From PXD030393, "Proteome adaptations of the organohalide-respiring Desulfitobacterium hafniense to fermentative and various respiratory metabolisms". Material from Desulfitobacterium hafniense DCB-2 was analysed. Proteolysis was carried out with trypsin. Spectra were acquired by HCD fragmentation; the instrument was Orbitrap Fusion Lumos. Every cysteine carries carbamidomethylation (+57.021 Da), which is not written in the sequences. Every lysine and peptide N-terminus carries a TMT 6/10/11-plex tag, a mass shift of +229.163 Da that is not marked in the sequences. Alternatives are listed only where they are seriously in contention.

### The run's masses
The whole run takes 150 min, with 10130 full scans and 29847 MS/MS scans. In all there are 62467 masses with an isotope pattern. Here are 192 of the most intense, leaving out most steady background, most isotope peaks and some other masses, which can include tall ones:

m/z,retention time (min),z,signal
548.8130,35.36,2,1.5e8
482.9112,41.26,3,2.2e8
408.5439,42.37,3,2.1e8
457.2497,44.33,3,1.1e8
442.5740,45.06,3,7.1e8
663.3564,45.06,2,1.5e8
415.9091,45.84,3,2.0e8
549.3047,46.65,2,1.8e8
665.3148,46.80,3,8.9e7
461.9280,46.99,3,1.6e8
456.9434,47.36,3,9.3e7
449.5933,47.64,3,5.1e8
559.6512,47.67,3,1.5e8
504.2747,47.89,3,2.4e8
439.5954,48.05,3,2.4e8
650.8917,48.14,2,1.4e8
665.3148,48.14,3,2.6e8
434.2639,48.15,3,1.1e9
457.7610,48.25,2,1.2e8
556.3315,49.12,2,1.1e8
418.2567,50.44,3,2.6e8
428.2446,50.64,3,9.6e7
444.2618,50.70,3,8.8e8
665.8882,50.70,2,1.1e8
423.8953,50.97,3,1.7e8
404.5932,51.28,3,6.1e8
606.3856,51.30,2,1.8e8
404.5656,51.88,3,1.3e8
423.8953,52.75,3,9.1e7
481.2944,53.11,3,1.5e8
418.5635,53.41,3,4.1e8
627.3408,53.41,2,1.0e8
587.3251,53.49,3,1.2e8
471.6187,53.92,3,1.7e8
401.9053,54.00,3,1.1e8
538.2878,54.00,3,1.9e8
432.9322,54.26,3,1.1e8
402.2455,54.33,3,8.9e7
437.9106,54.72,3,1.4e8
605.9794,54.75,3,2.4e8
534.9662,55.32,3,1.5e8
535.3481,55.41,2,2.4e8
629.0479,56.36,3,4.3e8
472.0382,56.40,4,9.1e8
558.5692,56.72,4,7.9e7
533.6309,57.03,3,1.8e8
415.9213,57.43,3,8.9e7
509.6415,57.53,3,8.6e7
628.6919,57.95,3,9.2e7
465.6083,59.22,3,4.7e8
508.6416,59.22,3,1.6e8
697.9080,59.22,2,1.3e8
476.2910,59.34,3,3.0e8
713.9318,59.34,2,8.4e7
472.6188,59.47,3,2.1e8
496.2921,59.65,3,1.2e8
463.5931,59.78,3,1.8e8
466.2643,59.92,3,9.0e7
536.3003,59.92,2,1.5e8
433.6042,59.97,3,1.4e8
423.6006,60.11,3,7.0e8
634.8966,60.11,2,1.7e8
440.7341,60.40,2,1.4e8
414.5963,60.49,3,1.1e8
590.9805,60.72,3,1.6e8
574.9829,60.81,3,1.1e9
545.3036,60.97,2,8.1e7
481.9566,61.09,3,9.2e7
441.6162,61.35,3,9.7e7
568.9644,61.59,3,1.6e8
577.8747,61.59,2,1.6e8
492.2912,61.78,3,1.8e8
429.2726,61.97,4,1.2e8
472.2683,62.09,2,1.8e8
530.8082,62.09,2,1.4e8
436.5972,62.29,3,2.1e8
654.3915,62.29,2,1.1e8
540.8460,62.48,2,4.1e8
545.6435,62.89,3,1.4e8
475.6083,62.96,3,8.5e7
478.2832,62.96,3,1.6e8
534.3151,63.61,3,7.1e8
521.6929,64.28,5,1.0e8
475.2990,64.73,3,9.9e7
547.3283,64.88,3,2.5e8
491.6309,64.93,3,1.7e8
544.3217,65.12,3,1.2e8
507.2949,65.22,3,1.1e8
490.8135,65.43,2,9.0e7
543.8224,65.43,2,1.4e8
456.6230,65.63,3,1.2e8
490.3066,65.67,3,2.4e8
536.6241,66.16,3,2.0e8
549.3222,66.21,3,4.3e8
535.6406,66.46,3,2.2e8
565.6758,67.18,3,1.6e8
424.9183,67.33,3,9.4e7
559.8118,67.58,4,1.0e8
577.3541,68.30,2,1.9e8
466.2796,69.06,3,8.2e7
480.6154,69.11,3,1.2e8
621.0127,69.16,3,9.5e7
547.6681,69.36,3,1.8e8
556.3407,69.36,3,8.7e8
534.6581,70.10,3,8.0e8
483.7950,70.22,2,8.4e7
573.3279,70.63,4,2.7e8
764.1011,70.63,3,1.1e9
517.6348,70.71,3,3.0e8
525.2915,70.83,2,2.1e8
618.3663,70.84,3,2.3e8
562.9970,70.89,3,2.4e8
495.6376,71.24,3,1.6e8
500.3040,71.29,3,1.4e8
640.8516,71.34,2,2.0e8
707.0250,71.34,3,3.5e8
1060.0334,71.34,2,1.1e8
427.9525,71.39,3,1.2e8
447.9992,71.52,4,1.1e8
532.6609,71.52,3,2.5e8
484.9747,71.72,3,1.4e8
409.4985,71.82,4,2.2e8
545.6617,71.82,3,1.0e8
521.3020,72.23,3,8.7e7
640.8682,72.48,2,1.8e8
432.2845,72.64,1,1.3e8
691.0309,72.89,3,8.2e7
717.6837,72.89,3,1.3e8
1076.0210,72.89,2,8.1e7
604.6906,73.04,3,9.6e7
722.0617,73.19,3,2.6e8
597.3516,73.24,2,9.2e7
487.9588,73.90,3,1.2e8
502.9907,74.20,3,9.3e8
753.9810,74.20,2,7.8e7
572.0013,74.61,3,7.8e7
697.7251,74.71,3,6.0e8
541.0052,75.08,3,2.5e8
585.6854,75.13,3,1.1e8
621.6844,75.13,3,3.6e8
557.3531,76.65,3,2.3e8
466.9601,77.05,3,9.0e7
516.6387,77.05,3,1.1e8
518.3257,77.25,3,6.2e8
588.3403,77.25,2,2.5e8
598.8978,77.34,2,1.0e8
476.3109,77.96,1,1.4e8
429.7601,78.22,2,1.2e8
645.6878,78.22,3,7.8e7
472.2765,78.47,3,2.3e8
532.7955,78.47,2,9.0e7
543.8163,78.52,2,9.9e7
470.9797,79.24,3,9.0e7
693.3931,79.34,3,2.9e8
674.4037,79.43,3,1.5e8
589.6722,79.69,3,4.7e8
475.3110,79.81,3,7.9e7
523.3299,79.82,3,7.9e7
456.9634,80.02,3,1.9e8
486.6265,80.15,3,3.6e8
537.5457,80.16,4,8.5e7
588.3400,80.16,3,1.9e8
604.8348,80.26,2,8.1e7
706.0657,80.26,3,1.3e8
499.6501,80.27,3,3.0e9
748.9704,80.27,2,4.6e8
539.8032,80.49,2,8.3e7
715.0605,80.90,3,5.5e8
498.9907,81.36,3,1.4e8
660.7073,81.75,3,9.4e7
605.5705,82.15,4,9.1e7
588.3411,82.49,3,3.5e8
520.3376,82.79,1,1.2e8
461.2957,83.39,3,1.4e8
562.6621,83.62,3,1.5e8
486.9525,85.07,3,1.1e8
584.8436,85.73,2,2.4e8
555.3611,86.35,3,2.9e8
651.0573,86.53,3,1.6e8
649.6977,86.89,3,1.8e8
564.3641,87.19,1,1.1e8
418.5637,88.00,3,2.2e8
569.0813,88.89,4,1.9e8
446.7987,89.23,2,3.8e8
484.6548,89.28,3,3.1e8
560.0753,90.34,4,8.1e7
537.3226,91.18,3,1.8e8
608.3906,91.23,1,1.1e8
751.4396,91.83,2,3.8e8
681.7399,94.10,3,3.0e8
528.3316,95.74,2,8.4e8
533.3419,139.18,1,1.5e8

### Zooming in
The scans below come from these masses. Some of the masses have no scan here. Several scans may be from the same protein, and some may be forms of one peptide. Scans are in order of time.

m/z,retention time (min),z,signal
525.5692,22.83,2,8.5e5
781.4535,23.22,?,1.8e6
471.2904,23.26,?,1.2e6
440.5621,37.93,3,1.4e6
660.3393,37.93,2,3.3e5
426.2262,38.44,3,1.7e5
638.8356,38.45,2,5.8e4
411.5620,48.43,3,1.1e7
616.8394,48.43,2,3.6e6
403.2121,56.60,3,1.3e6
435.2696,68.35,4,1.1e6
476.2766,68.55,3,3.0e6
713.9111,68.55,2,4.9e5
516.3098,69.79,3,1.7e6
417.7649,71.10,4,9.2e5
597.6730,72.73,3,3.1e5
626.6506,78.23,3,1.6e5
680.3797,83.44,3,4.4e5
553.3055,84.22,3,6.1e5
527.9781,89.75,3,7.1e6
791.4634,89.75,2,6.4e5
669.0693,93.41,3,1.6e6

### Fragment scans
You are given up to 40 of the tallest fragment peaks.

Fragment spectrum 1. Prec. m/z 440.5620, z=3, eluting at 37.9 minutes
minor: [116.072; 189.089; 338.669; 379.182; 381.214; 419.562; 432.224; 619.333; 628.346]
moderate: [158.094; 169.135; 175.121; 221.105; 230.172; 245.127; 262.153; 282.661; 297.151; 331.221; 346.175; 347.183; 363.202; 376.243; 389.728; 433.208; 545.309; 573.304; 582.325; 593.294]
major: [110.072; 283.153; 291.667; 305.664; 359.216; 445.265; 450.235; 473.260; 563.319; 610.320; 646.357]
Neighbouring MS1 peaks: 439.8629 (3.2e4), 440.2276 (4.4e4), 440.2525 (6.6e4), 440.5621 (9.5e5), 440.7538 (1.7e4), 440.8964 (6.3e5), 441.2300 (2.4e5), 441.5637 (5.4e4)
Candidate: ENHM[Oxidation]LSTSR [0.99]
Annotated peaks:
- 110.072: immonium H
- 158.094: y1-17
- 175.121: y1
- 189.089: internal ST
- 230.172: intact tag
- 245.127: y2-17
- 262.153: y2
- 297.151: b3-17^2+
- 305.664: b3^2+
- 331.221: a1
- 346.175: y3-17
- 359.216: b1
- 363.202: y3
- 379.182: b4^2+
- 432.224: y4-18
- 433.208: y4-17
- 445.265: a2
- 450.235: y4
- 473.260: b2
- 545.309: y5-18
- 563.319: y5
- 582.325: a3
- 593.294: b3-17
- 610.320: b3
- 646.357: y6-64

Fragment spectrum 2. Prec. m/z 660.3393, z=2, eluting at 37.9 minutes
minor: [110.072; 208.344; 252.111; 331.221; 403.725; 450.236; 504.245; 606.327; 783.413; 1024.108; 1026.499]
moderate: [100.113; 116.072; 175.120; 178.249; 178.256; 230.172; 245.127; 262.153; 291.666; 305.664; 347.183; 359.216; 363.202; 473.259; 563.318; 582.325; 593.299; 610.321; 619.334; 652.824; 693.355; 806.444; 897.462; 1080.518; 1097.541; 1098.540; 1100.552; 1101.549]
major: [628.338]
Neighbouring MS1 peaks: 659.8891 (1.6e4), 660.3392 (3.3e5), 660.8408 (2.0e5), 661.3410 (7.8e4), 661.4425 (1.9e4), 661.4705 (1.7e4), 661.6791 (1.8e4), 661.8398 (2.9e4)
Same neutral mass as scan 1, in a different charge state and at about the same time. Shared peaks include scan 1's b1, b2, b3, y1, y2, y3, y4 and y5.
Candidate: ENHM[Oxidation]LSTSR [0.99]
Annotated peaks:
- 110.072: immonium H
- 175.120: y1
- 230.172: intact tag
- 245.127: y2-17
- 262.153: y2
- 331.221: a1
- 359.216: b1
- 363.202: y3
- 450.236: y4
- 473.259: b2
- 563.318: y5
- 582.325: a3
- 593.299: b3-17
- 610.321: b3
- 628.338: p-64^2+
- 693.355: b4-64
- 783.413: y7-64
- 806.444: b5-64
- 897.462: y8-64

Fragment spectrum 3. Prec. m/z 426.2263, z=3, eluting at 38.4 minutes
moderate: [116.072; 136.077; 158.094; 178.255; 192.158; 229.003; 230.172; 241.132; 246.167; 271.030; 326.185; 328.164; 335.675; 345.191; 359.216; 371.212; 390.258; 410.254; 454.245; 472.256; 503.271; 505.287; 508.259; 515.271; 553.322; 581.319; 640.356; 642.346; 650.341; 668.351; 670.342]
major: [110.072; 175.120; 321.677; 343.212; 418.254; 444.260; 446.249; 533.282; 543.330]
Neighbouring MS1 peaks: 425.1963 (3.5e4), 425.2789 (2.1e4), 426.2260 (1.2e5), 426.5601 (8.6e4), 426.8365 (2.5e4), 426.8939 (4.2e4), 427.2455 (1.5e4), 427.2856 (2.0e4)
Candidate: ESSHVVSM[Oxidation]R [0.90]
Annotated peaks:
- 110.072: immonium H
- 158.094: y1-17
- 175.120: y1
- 230.172: intact tag
- 335.675: b4^2+
- 345.191: y3-64
- 359.216: b1
- 418.254: a2
- 444.260: y4-64
- 446.249: b2
- 505.287: a3
- 508.259: y4
- 515.271: b3-18
- 533.282: b3
- 543.330: y5-64
- 642.346: a4
- 670.342: b4
Further peaks fit a co-eluting peptide: STYSHEPAR, charge 3, m/z 426.22; its peaks: y3 343.212, y4 472.256, b3 581.319, b4 668.351

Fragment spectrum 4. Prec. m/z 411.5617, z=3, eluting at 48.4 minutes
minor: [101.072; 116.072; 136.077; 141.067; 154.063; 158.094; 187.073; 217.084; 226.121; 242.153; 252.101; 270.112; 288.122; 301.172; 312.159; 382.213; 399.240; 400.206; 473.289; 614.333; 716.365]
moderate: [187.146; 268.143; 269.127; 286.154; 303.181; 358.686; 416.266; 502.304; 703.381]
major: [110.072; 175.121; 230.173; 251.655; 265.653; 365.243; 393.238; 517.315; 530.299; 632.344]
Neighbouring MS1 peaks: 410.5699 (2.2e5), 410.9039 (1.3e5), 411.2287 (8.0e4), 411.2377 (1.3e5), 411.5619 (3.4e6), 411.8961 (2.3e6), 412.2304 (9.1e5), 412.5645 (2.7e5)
Candidate: YHADTLQR [0.99]
Annotated peaks:
- 101.072: immonium Q
- 110.072: immonium H
- 136.077: immonium Y
- 158.094: y1-17
- 175.121: y1
- 187.073: internal AD
- 217.084: internal DT
- 230.173: intact tag
- 242.153: internal LQ
- 265.653: b2^2+
- 270.112: internal ADT-18
- 286.154: y2-17
- 288.122: internal ADT
- 301.172: b3^2+
- 303.181: y2
- 358.686: b4^2+
- 365.243: a1
- 393.238: b1
- 399.240: y3-17
- 400.206: b5-18^2+
- 416.266: y3
- 502.304: a2
- 517.315: y4
- 530.299: b2
- 614.333: y5-18
- 632.344: y5
- 703.381: y6
- 716.365: b4

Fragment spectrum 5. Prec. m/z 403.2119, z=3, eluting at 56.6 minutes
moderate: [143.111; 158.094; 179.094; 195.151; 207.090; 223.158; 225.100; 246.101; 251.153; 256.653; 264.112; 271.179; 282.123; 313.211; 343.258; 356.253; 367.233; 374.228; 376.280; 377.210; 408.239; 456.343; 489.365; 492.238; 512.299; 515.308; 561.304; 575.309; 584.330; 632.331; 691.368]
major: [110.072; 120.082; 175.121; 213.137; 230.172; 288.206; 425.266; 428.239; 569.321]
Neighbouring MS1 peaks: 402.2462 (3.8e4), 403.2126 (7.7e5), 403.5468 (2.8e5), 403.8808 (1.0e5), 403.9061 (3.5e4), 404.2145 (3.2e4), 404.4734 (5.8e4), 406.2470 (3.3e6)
Candidate: M[Oxidation]DFGSHLR [0.99]
Annotated peaks:
- 110.072: immonium H
- 120.082: immonium F
- 158.094: y1-17
- 175.121: y1
- 207.090: internal SH-18
- 213.137: y3^2+
- 223.158: internal HL-28
- 225.100: internal SH
- 230.172: intact tag
- 251.153: internal HL
- 256.653: y4^2+
- 264.112: internal GSH-18
- 271.179: y2-17
- 282.123: internal GSH
- 288.206: y2
- 377.210: b1
- 408.239: y3-17
- 425.266: y3
- 428.239: b2-64
- 492.238: b2
- 512.299: y4
- 569.321: y5
- 575.309: b3-64
- 632.331: b4-64

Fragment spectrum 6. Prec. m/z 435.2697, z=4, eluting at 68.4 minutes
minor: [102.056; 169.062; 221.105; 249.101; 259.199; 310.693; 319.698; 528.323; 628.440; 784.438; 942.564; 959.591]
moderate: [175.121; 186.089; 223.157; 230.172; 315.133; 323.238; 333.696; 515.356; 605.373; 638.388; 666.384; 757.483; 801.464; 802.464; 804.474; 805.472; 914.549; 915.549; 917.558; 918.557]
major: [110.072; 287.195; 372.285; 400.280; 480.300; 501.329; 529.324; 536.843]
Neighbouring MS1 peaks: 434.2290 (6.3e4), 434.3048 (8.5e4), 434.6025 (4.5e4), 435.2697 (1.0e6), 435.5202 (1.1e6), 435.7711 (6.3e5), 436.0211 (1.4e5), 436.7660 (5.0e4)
Candidate: GIEHIGQELKR [0.99]
Annotated peaks:
- 102.056: immonium E
- 110.072: immonium H
- 175.121: y1
- 186.089: internal GQ
- 230.172: intact tag
- 259.199: a1
- 287.195: b1
- 315.133: internal GQE
- 323.238: y3^2+
- 333.696: b4^2+
- 372.285: a2
- 400.280: b2
- 480.300: y6^2+
- 501.329: a3
- 515.356: y2-17
- 529.324: b3
- 536.843: y7^2+
- 605.373: y8^2+
- 628.440: y3-17
- 638.388: a4
- 666.384: b4
- 757.483: y4-17
- 942.564: y6-17
- 959.591: y6

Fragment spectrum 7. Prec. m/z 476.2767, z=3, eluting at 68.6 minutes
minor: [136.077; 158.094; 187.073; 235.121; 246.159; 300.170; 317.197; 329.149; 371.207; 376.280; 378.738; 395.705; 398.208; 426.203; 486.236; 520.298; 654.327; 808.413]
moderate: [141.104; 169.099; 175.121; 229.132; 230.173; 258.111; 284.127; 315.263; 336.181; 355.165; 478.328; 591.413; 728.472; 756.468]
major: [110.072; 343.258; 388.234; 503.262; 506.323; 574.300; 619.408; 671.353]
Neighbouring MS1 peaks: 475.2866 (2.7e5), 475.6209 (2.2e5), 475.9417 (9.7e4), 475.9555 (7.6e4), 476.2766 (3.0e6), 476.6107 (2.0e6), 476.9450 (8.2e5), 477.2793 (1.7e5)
Candidate: LYIHPADAAAR [0.99]
Annotated peaks:
- 110.072: immonium H
- 136.077: immonium Y
- 141.104: internal PA-28
- 158.094: y1-17
- 169.099: internal PA
- 175.121: y1
- 187.073: internal AD
- 229.132: y2-17
- 230.173: intact tag
- 235.121: internal HP
- 246.159: y2
- 258.111: internal ADA
- 284.127: internal PAD
- 300.170: y3-17
- 315.263: a1
- 317.197: y3
- 329.149: internal ADAA
- 336.181: y7^2+
- 343.258: b1
- 355.165: internal PADA
- 371.207: y4-17
- 378.738: b4^2+
- 388.234: y4
- 395.705: y8-18^2+
- 426.203: internal PADAA
- 478.328: a2
- 486.236: y5-17
- 503.262: y5
- 506.323: b2
- 520.298: b7^2+
- 574.300: y6
- 591.413: a3
- 619.408: b3
- 654.327: y7-17
- 671.353: y7
- 728.472: a4
- 756.468: b4
- 808.413: y8

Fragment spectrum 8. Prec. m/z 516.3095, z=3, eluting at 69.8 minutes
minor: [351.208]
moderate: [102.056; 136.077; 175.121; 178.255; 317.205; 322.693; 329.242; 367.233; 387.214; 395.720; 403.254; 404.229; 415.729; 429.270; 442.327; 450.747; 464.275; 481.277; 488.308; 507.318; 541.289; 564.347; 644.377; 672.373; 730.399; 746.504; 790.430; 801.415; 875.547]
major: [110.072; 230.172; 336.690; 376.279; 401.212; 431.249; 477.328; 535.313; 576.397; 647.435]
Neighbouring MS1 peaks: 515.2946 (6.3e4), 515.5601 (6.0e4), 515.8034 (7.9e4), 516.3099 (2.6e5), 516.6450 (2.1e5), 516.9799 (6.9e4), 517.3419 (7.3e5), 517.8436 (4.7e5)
Candidate: SFAHEVAVTK [0.99]
Annotated peaks:
- 102.056: immonium E
- 110.072: immonium H
- 230.172: intact tag
- 317.205: b1
- 336.690: b4^2+
- 376.279: y1
- 401.212: b5^2+
- 429.270: y6-18^2+
- 450.747: b6^2+
- 464.275: b2
- 477.328: y2
- 507.318: a3
- 535.313: b3
- 576.397: y3
- 644.377: a4
- 647.435: y4
- 672.373: b4
- 746.504: y5
- 801.415: b5
- 875.547: y6

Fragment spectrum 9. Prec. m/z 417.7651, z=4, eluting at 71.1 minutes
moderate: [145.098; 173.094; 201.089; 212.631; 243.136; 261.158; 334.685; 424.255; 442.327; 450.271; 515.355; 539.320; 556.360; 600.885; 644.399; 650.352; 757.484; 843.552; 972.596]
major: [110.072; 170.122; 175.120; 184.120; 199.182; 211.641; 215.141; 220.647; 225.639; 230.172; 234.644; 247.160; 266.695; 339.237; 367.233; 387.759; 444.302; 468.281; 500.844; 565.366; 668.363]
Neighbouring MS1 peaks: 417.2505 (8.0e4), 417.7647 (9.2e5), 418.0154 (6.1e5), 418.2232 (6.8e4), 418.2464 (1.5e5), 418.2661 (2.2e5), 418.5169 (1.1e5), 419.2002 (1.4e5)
Candidate: HTAELLLEKR [0.99]
Annotated peaks:
- 110.072: immonium H
- 145.098: internal TA-28
- 173.094: internal TA
- 175.120: y1
- 184.120: b1^2+
- 201.089: internal AE
- 215.141: internal EL-28
- 225.639: b2-18^2+
- 230.172: intact tag
- 234.644: b2^2+
- 243.136: internal EL
- 261.158: b3-18^2+
- 266.695: y2^2+
- 334.685: b4^2+
- 339.237: a1
- 367.233: b1
- 387.759: y4^2+
- 444.302: y5^2+
- 450.271: b2-18
- 468.281: b2
- 500.844: y6^2+
- 515.355: y2-17
- 539.320: b3
- 556.360: y7-18^2+
- 565.366: y7^2+
- 600.885: y8^2+
- 644.399: y3-17
- 650.352: b4-18
- 668.363: b4
- 757.484: y4-17

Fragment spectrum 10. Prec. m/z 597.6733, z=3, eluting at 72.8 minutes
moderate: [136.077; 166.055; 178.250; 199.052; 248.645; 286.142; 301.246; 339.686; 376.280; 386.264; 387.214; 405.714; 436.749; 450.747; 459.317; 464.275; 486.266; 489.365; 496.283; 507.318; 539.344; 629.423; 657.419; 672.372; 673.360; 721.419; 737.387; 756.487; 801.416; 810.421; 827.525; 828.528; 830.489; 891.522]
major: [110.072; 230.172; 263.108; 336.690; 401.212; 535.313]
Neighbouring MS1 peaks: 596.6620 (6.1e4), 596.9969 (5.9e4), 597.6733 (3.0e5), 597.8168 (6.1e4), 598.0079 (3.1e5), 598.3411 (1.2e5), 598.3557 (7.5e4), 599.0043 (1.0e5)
Against scan 8, this peptide measures about 244.09 Da heavier. Shared peaks include scan 8's b2, b3, b4, b4^2+, b5, b5^2+ and b6^2+. Moved by the same mass: scan 8's y2 to 721.419 (y4 here), y4 to 891.522 (y6 here).
Candidate: SFAHEVAVTKPM[Oxidation] [0.95]
Annotated peaks:
- 110.072: immonium H
- 166.055: y1
- 230.172: intact tag
- 263.108: y2
- 336.690: b4^2+
- 401.212: b5^2+
- 450.747: b6^2+
- 459.317: internal TK
- 464.275: b2
- 486.266: b7^2+
- 507.318: a3
- 535.313: b3
- 629.423: internal AVTK
- 657.419: y4-64
- 672.372: b4
- 721.419: y4
- 756.487: y5-64
- 801.416: b5
- 827.525: y6-64
- 891.522: y6

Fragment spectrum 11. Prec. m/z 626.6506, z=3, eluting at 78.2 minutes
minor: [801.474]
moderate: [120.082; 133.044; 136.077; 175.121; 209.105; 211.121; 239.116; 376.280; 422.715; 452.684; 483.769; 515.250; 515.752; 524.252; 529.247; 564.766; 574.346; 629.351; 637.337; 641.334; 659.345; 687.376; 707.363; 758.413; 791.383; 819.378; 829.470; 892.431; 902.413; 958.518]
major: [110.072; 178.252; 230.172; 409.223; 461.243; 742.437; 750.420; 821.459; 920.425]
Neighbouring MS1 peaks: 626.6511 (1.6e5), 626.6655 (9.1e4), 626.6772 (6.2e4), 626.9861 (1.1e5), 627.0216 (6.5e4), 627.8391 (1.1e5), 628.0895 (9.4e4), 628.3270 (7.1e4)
Candidate: ACPTCTHALIDSFR [0.99]
Annotated peaks:
- 110.072: immonium H
- 120.082: immonium F
- 133.044: immonium C(cam)
- 175.121: y1
- 209.105: internal HA
- 211.121: internal TH-28
- 230.172: intact tag
- 239.116: internal TH
- 409.223: y3
- 461.243: b2
- 524.252: y4
- 529.247: b7^2+
- 564.766: b8^2+
- 637.337: y5
- 641.334: b4-18
- 659.345: b4
- 750.420: y6
- 791.383: a5
- 819.378: b5
- 821.459: y7
- 892.431: a6
- 902.413: b6-18
- 920.425: b6
- 958.518: y8

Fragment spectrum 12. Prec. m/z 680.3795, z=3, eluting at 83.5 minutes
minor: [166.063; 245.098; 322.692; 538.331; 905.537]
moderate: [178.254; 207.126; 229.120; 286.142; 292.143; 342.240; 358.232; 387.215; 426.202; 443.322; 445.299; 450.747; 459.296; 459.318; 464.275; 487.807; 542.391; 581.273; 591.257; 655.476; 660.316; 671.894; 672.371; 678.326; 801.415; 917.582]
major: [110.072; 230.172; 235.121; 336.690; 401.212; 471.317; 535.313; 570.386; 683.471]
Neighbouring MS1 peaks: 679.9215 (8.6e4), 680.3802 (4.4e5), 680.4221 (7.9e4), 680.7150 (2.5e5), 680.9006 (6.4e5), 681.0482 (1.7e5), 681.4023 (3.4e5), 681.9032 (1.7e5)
Candidate: SFAHEVAVTKPM[Oxidation]TF [0.45] or SFAHEVAVTKP[Oxidation]MTF [0.05]
The site of the modification is ambiguous.
Annotated peaks (first sequence):
- 110.072: immonium H
- 230.172: intact tag
- 336.690: b4^2+
- 401.212: b5^2+
- 450.747: b6^2+
- 464.275: b2
- 535.313: b3
- 672.371: b4
- 801.415: b5
- 905.537: y6-64

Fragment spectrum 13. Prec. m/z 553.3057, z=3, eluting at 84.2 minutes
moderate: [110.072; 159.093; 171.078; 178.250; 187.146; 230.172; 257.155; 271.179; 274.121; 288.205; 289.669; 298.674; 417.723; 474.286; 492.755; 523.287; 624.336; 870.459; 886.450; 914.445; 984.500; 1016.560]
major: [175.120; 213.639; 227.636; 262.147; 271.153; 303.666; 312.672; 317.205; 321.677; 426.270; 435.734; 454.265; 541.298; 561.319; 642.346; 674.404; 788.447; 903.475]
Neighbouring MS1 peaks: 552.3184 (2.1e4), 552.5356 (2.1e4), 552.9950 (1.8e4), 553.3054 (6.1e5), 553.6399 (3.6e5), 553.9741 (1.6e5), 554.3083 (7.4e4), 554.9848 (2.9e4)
Candidate: SHSTLDNISWLR [0.99]
Annotated peaks:
- 110.072: immonium H
- 159.093: immonium W
- 175.120: y1
- 227.636: b2^2+
- 230.172: intact tag
- 262.147: b3-18^2+
- 271.153: b3^2+
- 271.179: y2-17
- 274.121: internal SW
- 288.205: y2
- 312.672: b4-18^2+
- 317.205: b1
- 321.677: b4^2+
- 426.270: a2
- 435.734: b6^2+
- 454.265: b2
- 474.286: y3
- 492.755: b7^2+
- 523.287: b3-18
- 541.298: b3
- 561.319: y4
- 624.336: b4-18
- 642.346: b4
- 674.404: y5
- 788.447: y6
- 870.459: b6
- 886.450: y7-17
- 903.475: y7
- 984.500: b7
- 1016.560: y8

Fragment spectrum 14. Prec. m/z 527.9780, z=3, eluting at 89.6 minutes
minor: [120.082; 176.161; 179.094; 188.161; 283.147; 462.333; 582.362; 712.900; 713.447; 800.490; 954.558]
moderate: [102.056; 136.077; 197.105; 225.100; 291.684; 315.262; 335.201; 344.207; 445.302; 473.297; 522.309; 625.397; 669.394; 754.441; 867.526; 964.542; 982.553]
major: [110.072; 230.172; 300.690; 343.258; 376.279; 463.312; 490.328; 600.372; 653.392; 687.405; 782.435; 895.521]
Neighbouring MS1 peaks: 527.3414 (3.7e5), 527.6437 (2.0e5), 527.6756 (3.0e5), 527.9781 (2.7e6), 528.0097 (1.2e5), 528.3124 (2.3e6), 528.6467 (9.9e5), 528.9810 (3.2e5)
Candidate: LFYELSHSK [0.99]
Annotated peaks:
- 102.056: immonium E
- 110.072: immonium H
- 120.082: immonium F
- 136.077: immonium Y
- 197.105: internal SH-28
- 225.100: internal SH
- 230.172: intact tag
- 291.684: y3-18^2+
- 300.690: y3^2+
- 315.262: a1
- 335.201: y4-18^2+
- 343.258: b1
- 344.207: y4^2+
- 376.279: y1
- 445.302: y2-18
- 462.333: a2
- 463.312: y2
- 490.328: b2
- 582.362: y3-18
- 600.372: y3
- 625.397: a3
- 653.392: b3
- 669.394: y4-18
- 687.405: y4
- 754.441: a4
- 782.435: b4
- 800.490: y5
- 867.526: a5
- 895.521: b5
- 954.558: a6
- 964.542: b6-18
- 982.553: b6

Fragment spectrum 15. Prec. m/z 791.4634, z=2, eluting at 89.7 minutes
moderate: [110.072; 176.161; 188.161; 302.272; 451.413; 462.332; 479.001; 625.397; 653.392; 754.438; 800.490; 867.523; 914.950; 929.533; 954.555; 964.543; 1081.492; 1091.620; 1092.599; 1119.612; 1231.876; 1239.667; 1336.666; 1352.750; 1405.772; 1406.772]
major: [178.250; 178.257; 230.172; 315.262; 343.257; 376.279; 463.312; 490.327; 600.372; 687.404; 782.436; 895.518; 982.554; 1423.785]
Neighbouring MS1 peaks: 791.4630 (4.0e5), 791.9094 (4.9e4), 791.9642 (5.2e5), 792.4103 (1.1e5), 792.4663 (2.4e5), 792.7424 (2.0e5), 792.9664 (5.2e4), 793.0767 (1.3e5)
Same neutral mass as scan 14, in a different charge state and at about the same time. Shared peaks include that scan's b4, b5, b6, y1, y2, y3, y4 and y5.
Candidate: LFYELSHSK [0.99]
Annotated peaks:
- 110.072: immonium H
- 230.172: intact tag
- 315.262: a1
- 343.257: b1
- 376.279: y1
- 462.332: a2
- 463.312: y2
- 490.327: b2
- 600.372: y3
- 625.397: a3
- 653.392: b3
- 687.404: y4
- 754.438: a4
- 782.436: b4
- 800.490: y5
- 867.523: a5
- 895.518: b5
- 929.533: y6
- 954.555: a6
- 964.543: b6-18
- 982.554: b6
- 1091.620: a7
- 1092.599: y7
- 1119.612: b7
- 1239.667: y8

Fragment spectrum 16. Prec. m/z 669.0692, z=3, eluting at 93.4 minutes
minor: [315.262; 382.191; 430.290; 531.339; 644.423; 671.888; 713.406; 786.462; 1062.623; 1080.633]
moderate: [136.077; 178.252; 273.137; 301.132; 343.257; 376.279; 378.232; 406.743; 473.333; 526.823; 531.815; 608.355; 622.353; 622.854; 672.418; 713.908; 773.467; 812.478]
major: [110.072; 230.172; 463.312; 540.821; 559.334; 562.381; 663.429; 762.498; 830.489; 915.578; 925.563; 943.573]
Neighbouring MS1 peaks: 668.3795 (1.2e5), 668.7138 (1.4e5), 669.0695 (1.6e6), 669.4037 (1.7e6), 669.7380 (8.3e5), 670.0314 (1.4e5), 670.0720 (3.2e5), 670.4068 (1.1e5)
Candidate: ISEITGLHYVTVSK [0.99]
Annotated peaks:
- 110.072: immonium H
- 136.077: immonium Y
- 230.172: intact tag
- 273.137: internal HY-28
- 301.132: internal HY
- 315.262: a1
- 343.257: b1
- 376.279: y1
- 430.290: b2
- 463.312: y2
- 531.339: a3
- 531.815: y7^2+
- 540.821: b8^2+
- 559.334: b3
- 562.381: y3
- 608.355: y9-17^2+
- 622.353: b9^2+
- 622.854: b9^2+ 13C
- 644.423: a4
- 663.429: y4
- 671.888: b10^2+
- 672.418: b4
- 713.406: b11-18^2+
- 713.908: b11-18^2+ 13C
- 762.498: y5
- 773.467: b5
- 812.478: b6-18
- 830.489: b6
- 915.578: a7
- 925.563: y6
- 943.573: b7
- 1062.623: y7
- 1080.633: b8

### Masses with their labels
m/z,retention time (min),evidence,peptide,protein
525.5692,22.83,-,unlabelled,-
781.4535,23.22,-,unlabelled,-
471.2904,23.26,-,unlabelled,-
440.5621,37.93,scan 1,ENHM[Oxidation]LSTSR,"Transcriptional regulator, XRE family (B8FPS8)"
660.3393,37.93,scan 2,ENHM[Oxidation]LSTSR,"Transcriptional regulator, XRE family (B8FPS8)"
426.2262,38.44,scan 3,ESSHVVSM[Oxidation]R,Glycerol operon regulatory protein (B8FVI9)
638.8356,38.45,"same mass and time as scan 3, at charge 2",ESSHVVSM[Oxidation]R,Glycerol operon regulatory protein (B8FVI9)
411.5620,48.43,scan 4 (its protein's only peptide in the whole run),YHADTLQR,rnc (rests on one peptide)
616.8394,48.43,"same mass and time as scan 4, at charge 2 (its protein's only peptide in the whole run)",YHADTLQR,rnc (rests on one peptide)
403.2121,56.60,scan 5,M[Oxidation]DFGSHLR,"Transcriptional regulator, XRE family (B8FPS8)"
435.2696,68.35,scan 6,GIEHIGQELKR,Glycerol operon regulatory protein (B8FVI9)
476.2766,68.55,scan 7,LYIHPADAAAR,Trimethylamine-N-oxide reductase (Cytochrome c) (B8G217)
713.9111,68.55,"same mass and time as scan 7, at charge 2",LYIHPADAAAR,Trimethylamine-N-oxide reductase (Cytochrome c) (B8G217)
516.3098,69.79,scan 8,SFAHEVAVTK,Trimethylamine-N-oxide reductase (Cytochrome c) (B8G217)
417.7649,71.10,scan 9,HTAELLLEKR,4Fe-4S ferredoxin-type domain-containing protein (B8G045)
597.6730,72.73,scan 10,SFAHEVAVTKPM[Oxidation],Trimethylamine-N-oxide reductase (Cytochrome c) (B8G217)
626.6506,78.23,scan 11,ACPTCTHALIDSFR,4Fe-4S ferredoxin-type domain-containing protein (B8G045)
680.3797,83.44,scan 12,SFAHEVAVTKPM[Oxidation]TF (only a guess),"Trimethylamine-N-oxide reductase (Cytochrome c) (B8G217), if the peptide is right"
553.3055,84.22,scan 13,SHSTLDNISWLR,Trimethylamine-N-oxide reductase (Cytochrome c) (B8G217)
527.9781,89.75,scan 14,LFYELSHSK,"Transcriptional regulator, Crp/Fnr family (B8FVW5)"
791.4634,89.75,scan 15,LFYELSHSK,"Transcriptional regulator, Crp/Fnr family (B8FVW5)"
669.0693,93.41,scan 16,ISEITGLHYVTVSK,"Transcriptional regulator, Crp/Fnr family (B8FVW5)"

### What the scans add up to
- Scans 1, 2 and 5: 2 peptides of Transcriptional regulator, XRE family (Dhaf_1696, B8FPS8). These scans cover residues 1-8 and 12-20 of its 371 residues.
- Scans 3 and 6: 2 peptides of Glycerol operon regulatory protein (Dhaf_4386, B8FVI9). These scans cover residues 119-127 and 231-241 of its 257 residues.
- Scans 7, 8, 10 and 13: 4 peptides of Trimethylamine-N-oxide reductase (Cytochrome c) (Dhaf_1279, B8G217). These scans cover residues 351-362, 735-746 and 753-763 of its 865 residues. Scan 12 may belong here too.
- Scans 9 and 11: 2 peptides of 4Fe-4S ferredoxin-type domain-containing protein (Dhaf_3083, B8G045). These scans cover residues 548-561 and 704-713 of its 717 residues.
- Scans 14, 15 and 16: 2 peptides of Transcriptional regulator, Crp/Fnr family (Dhaf_0687, B8FVW5). These scans cover residues 152-160 and 179-192 of its 228 residues.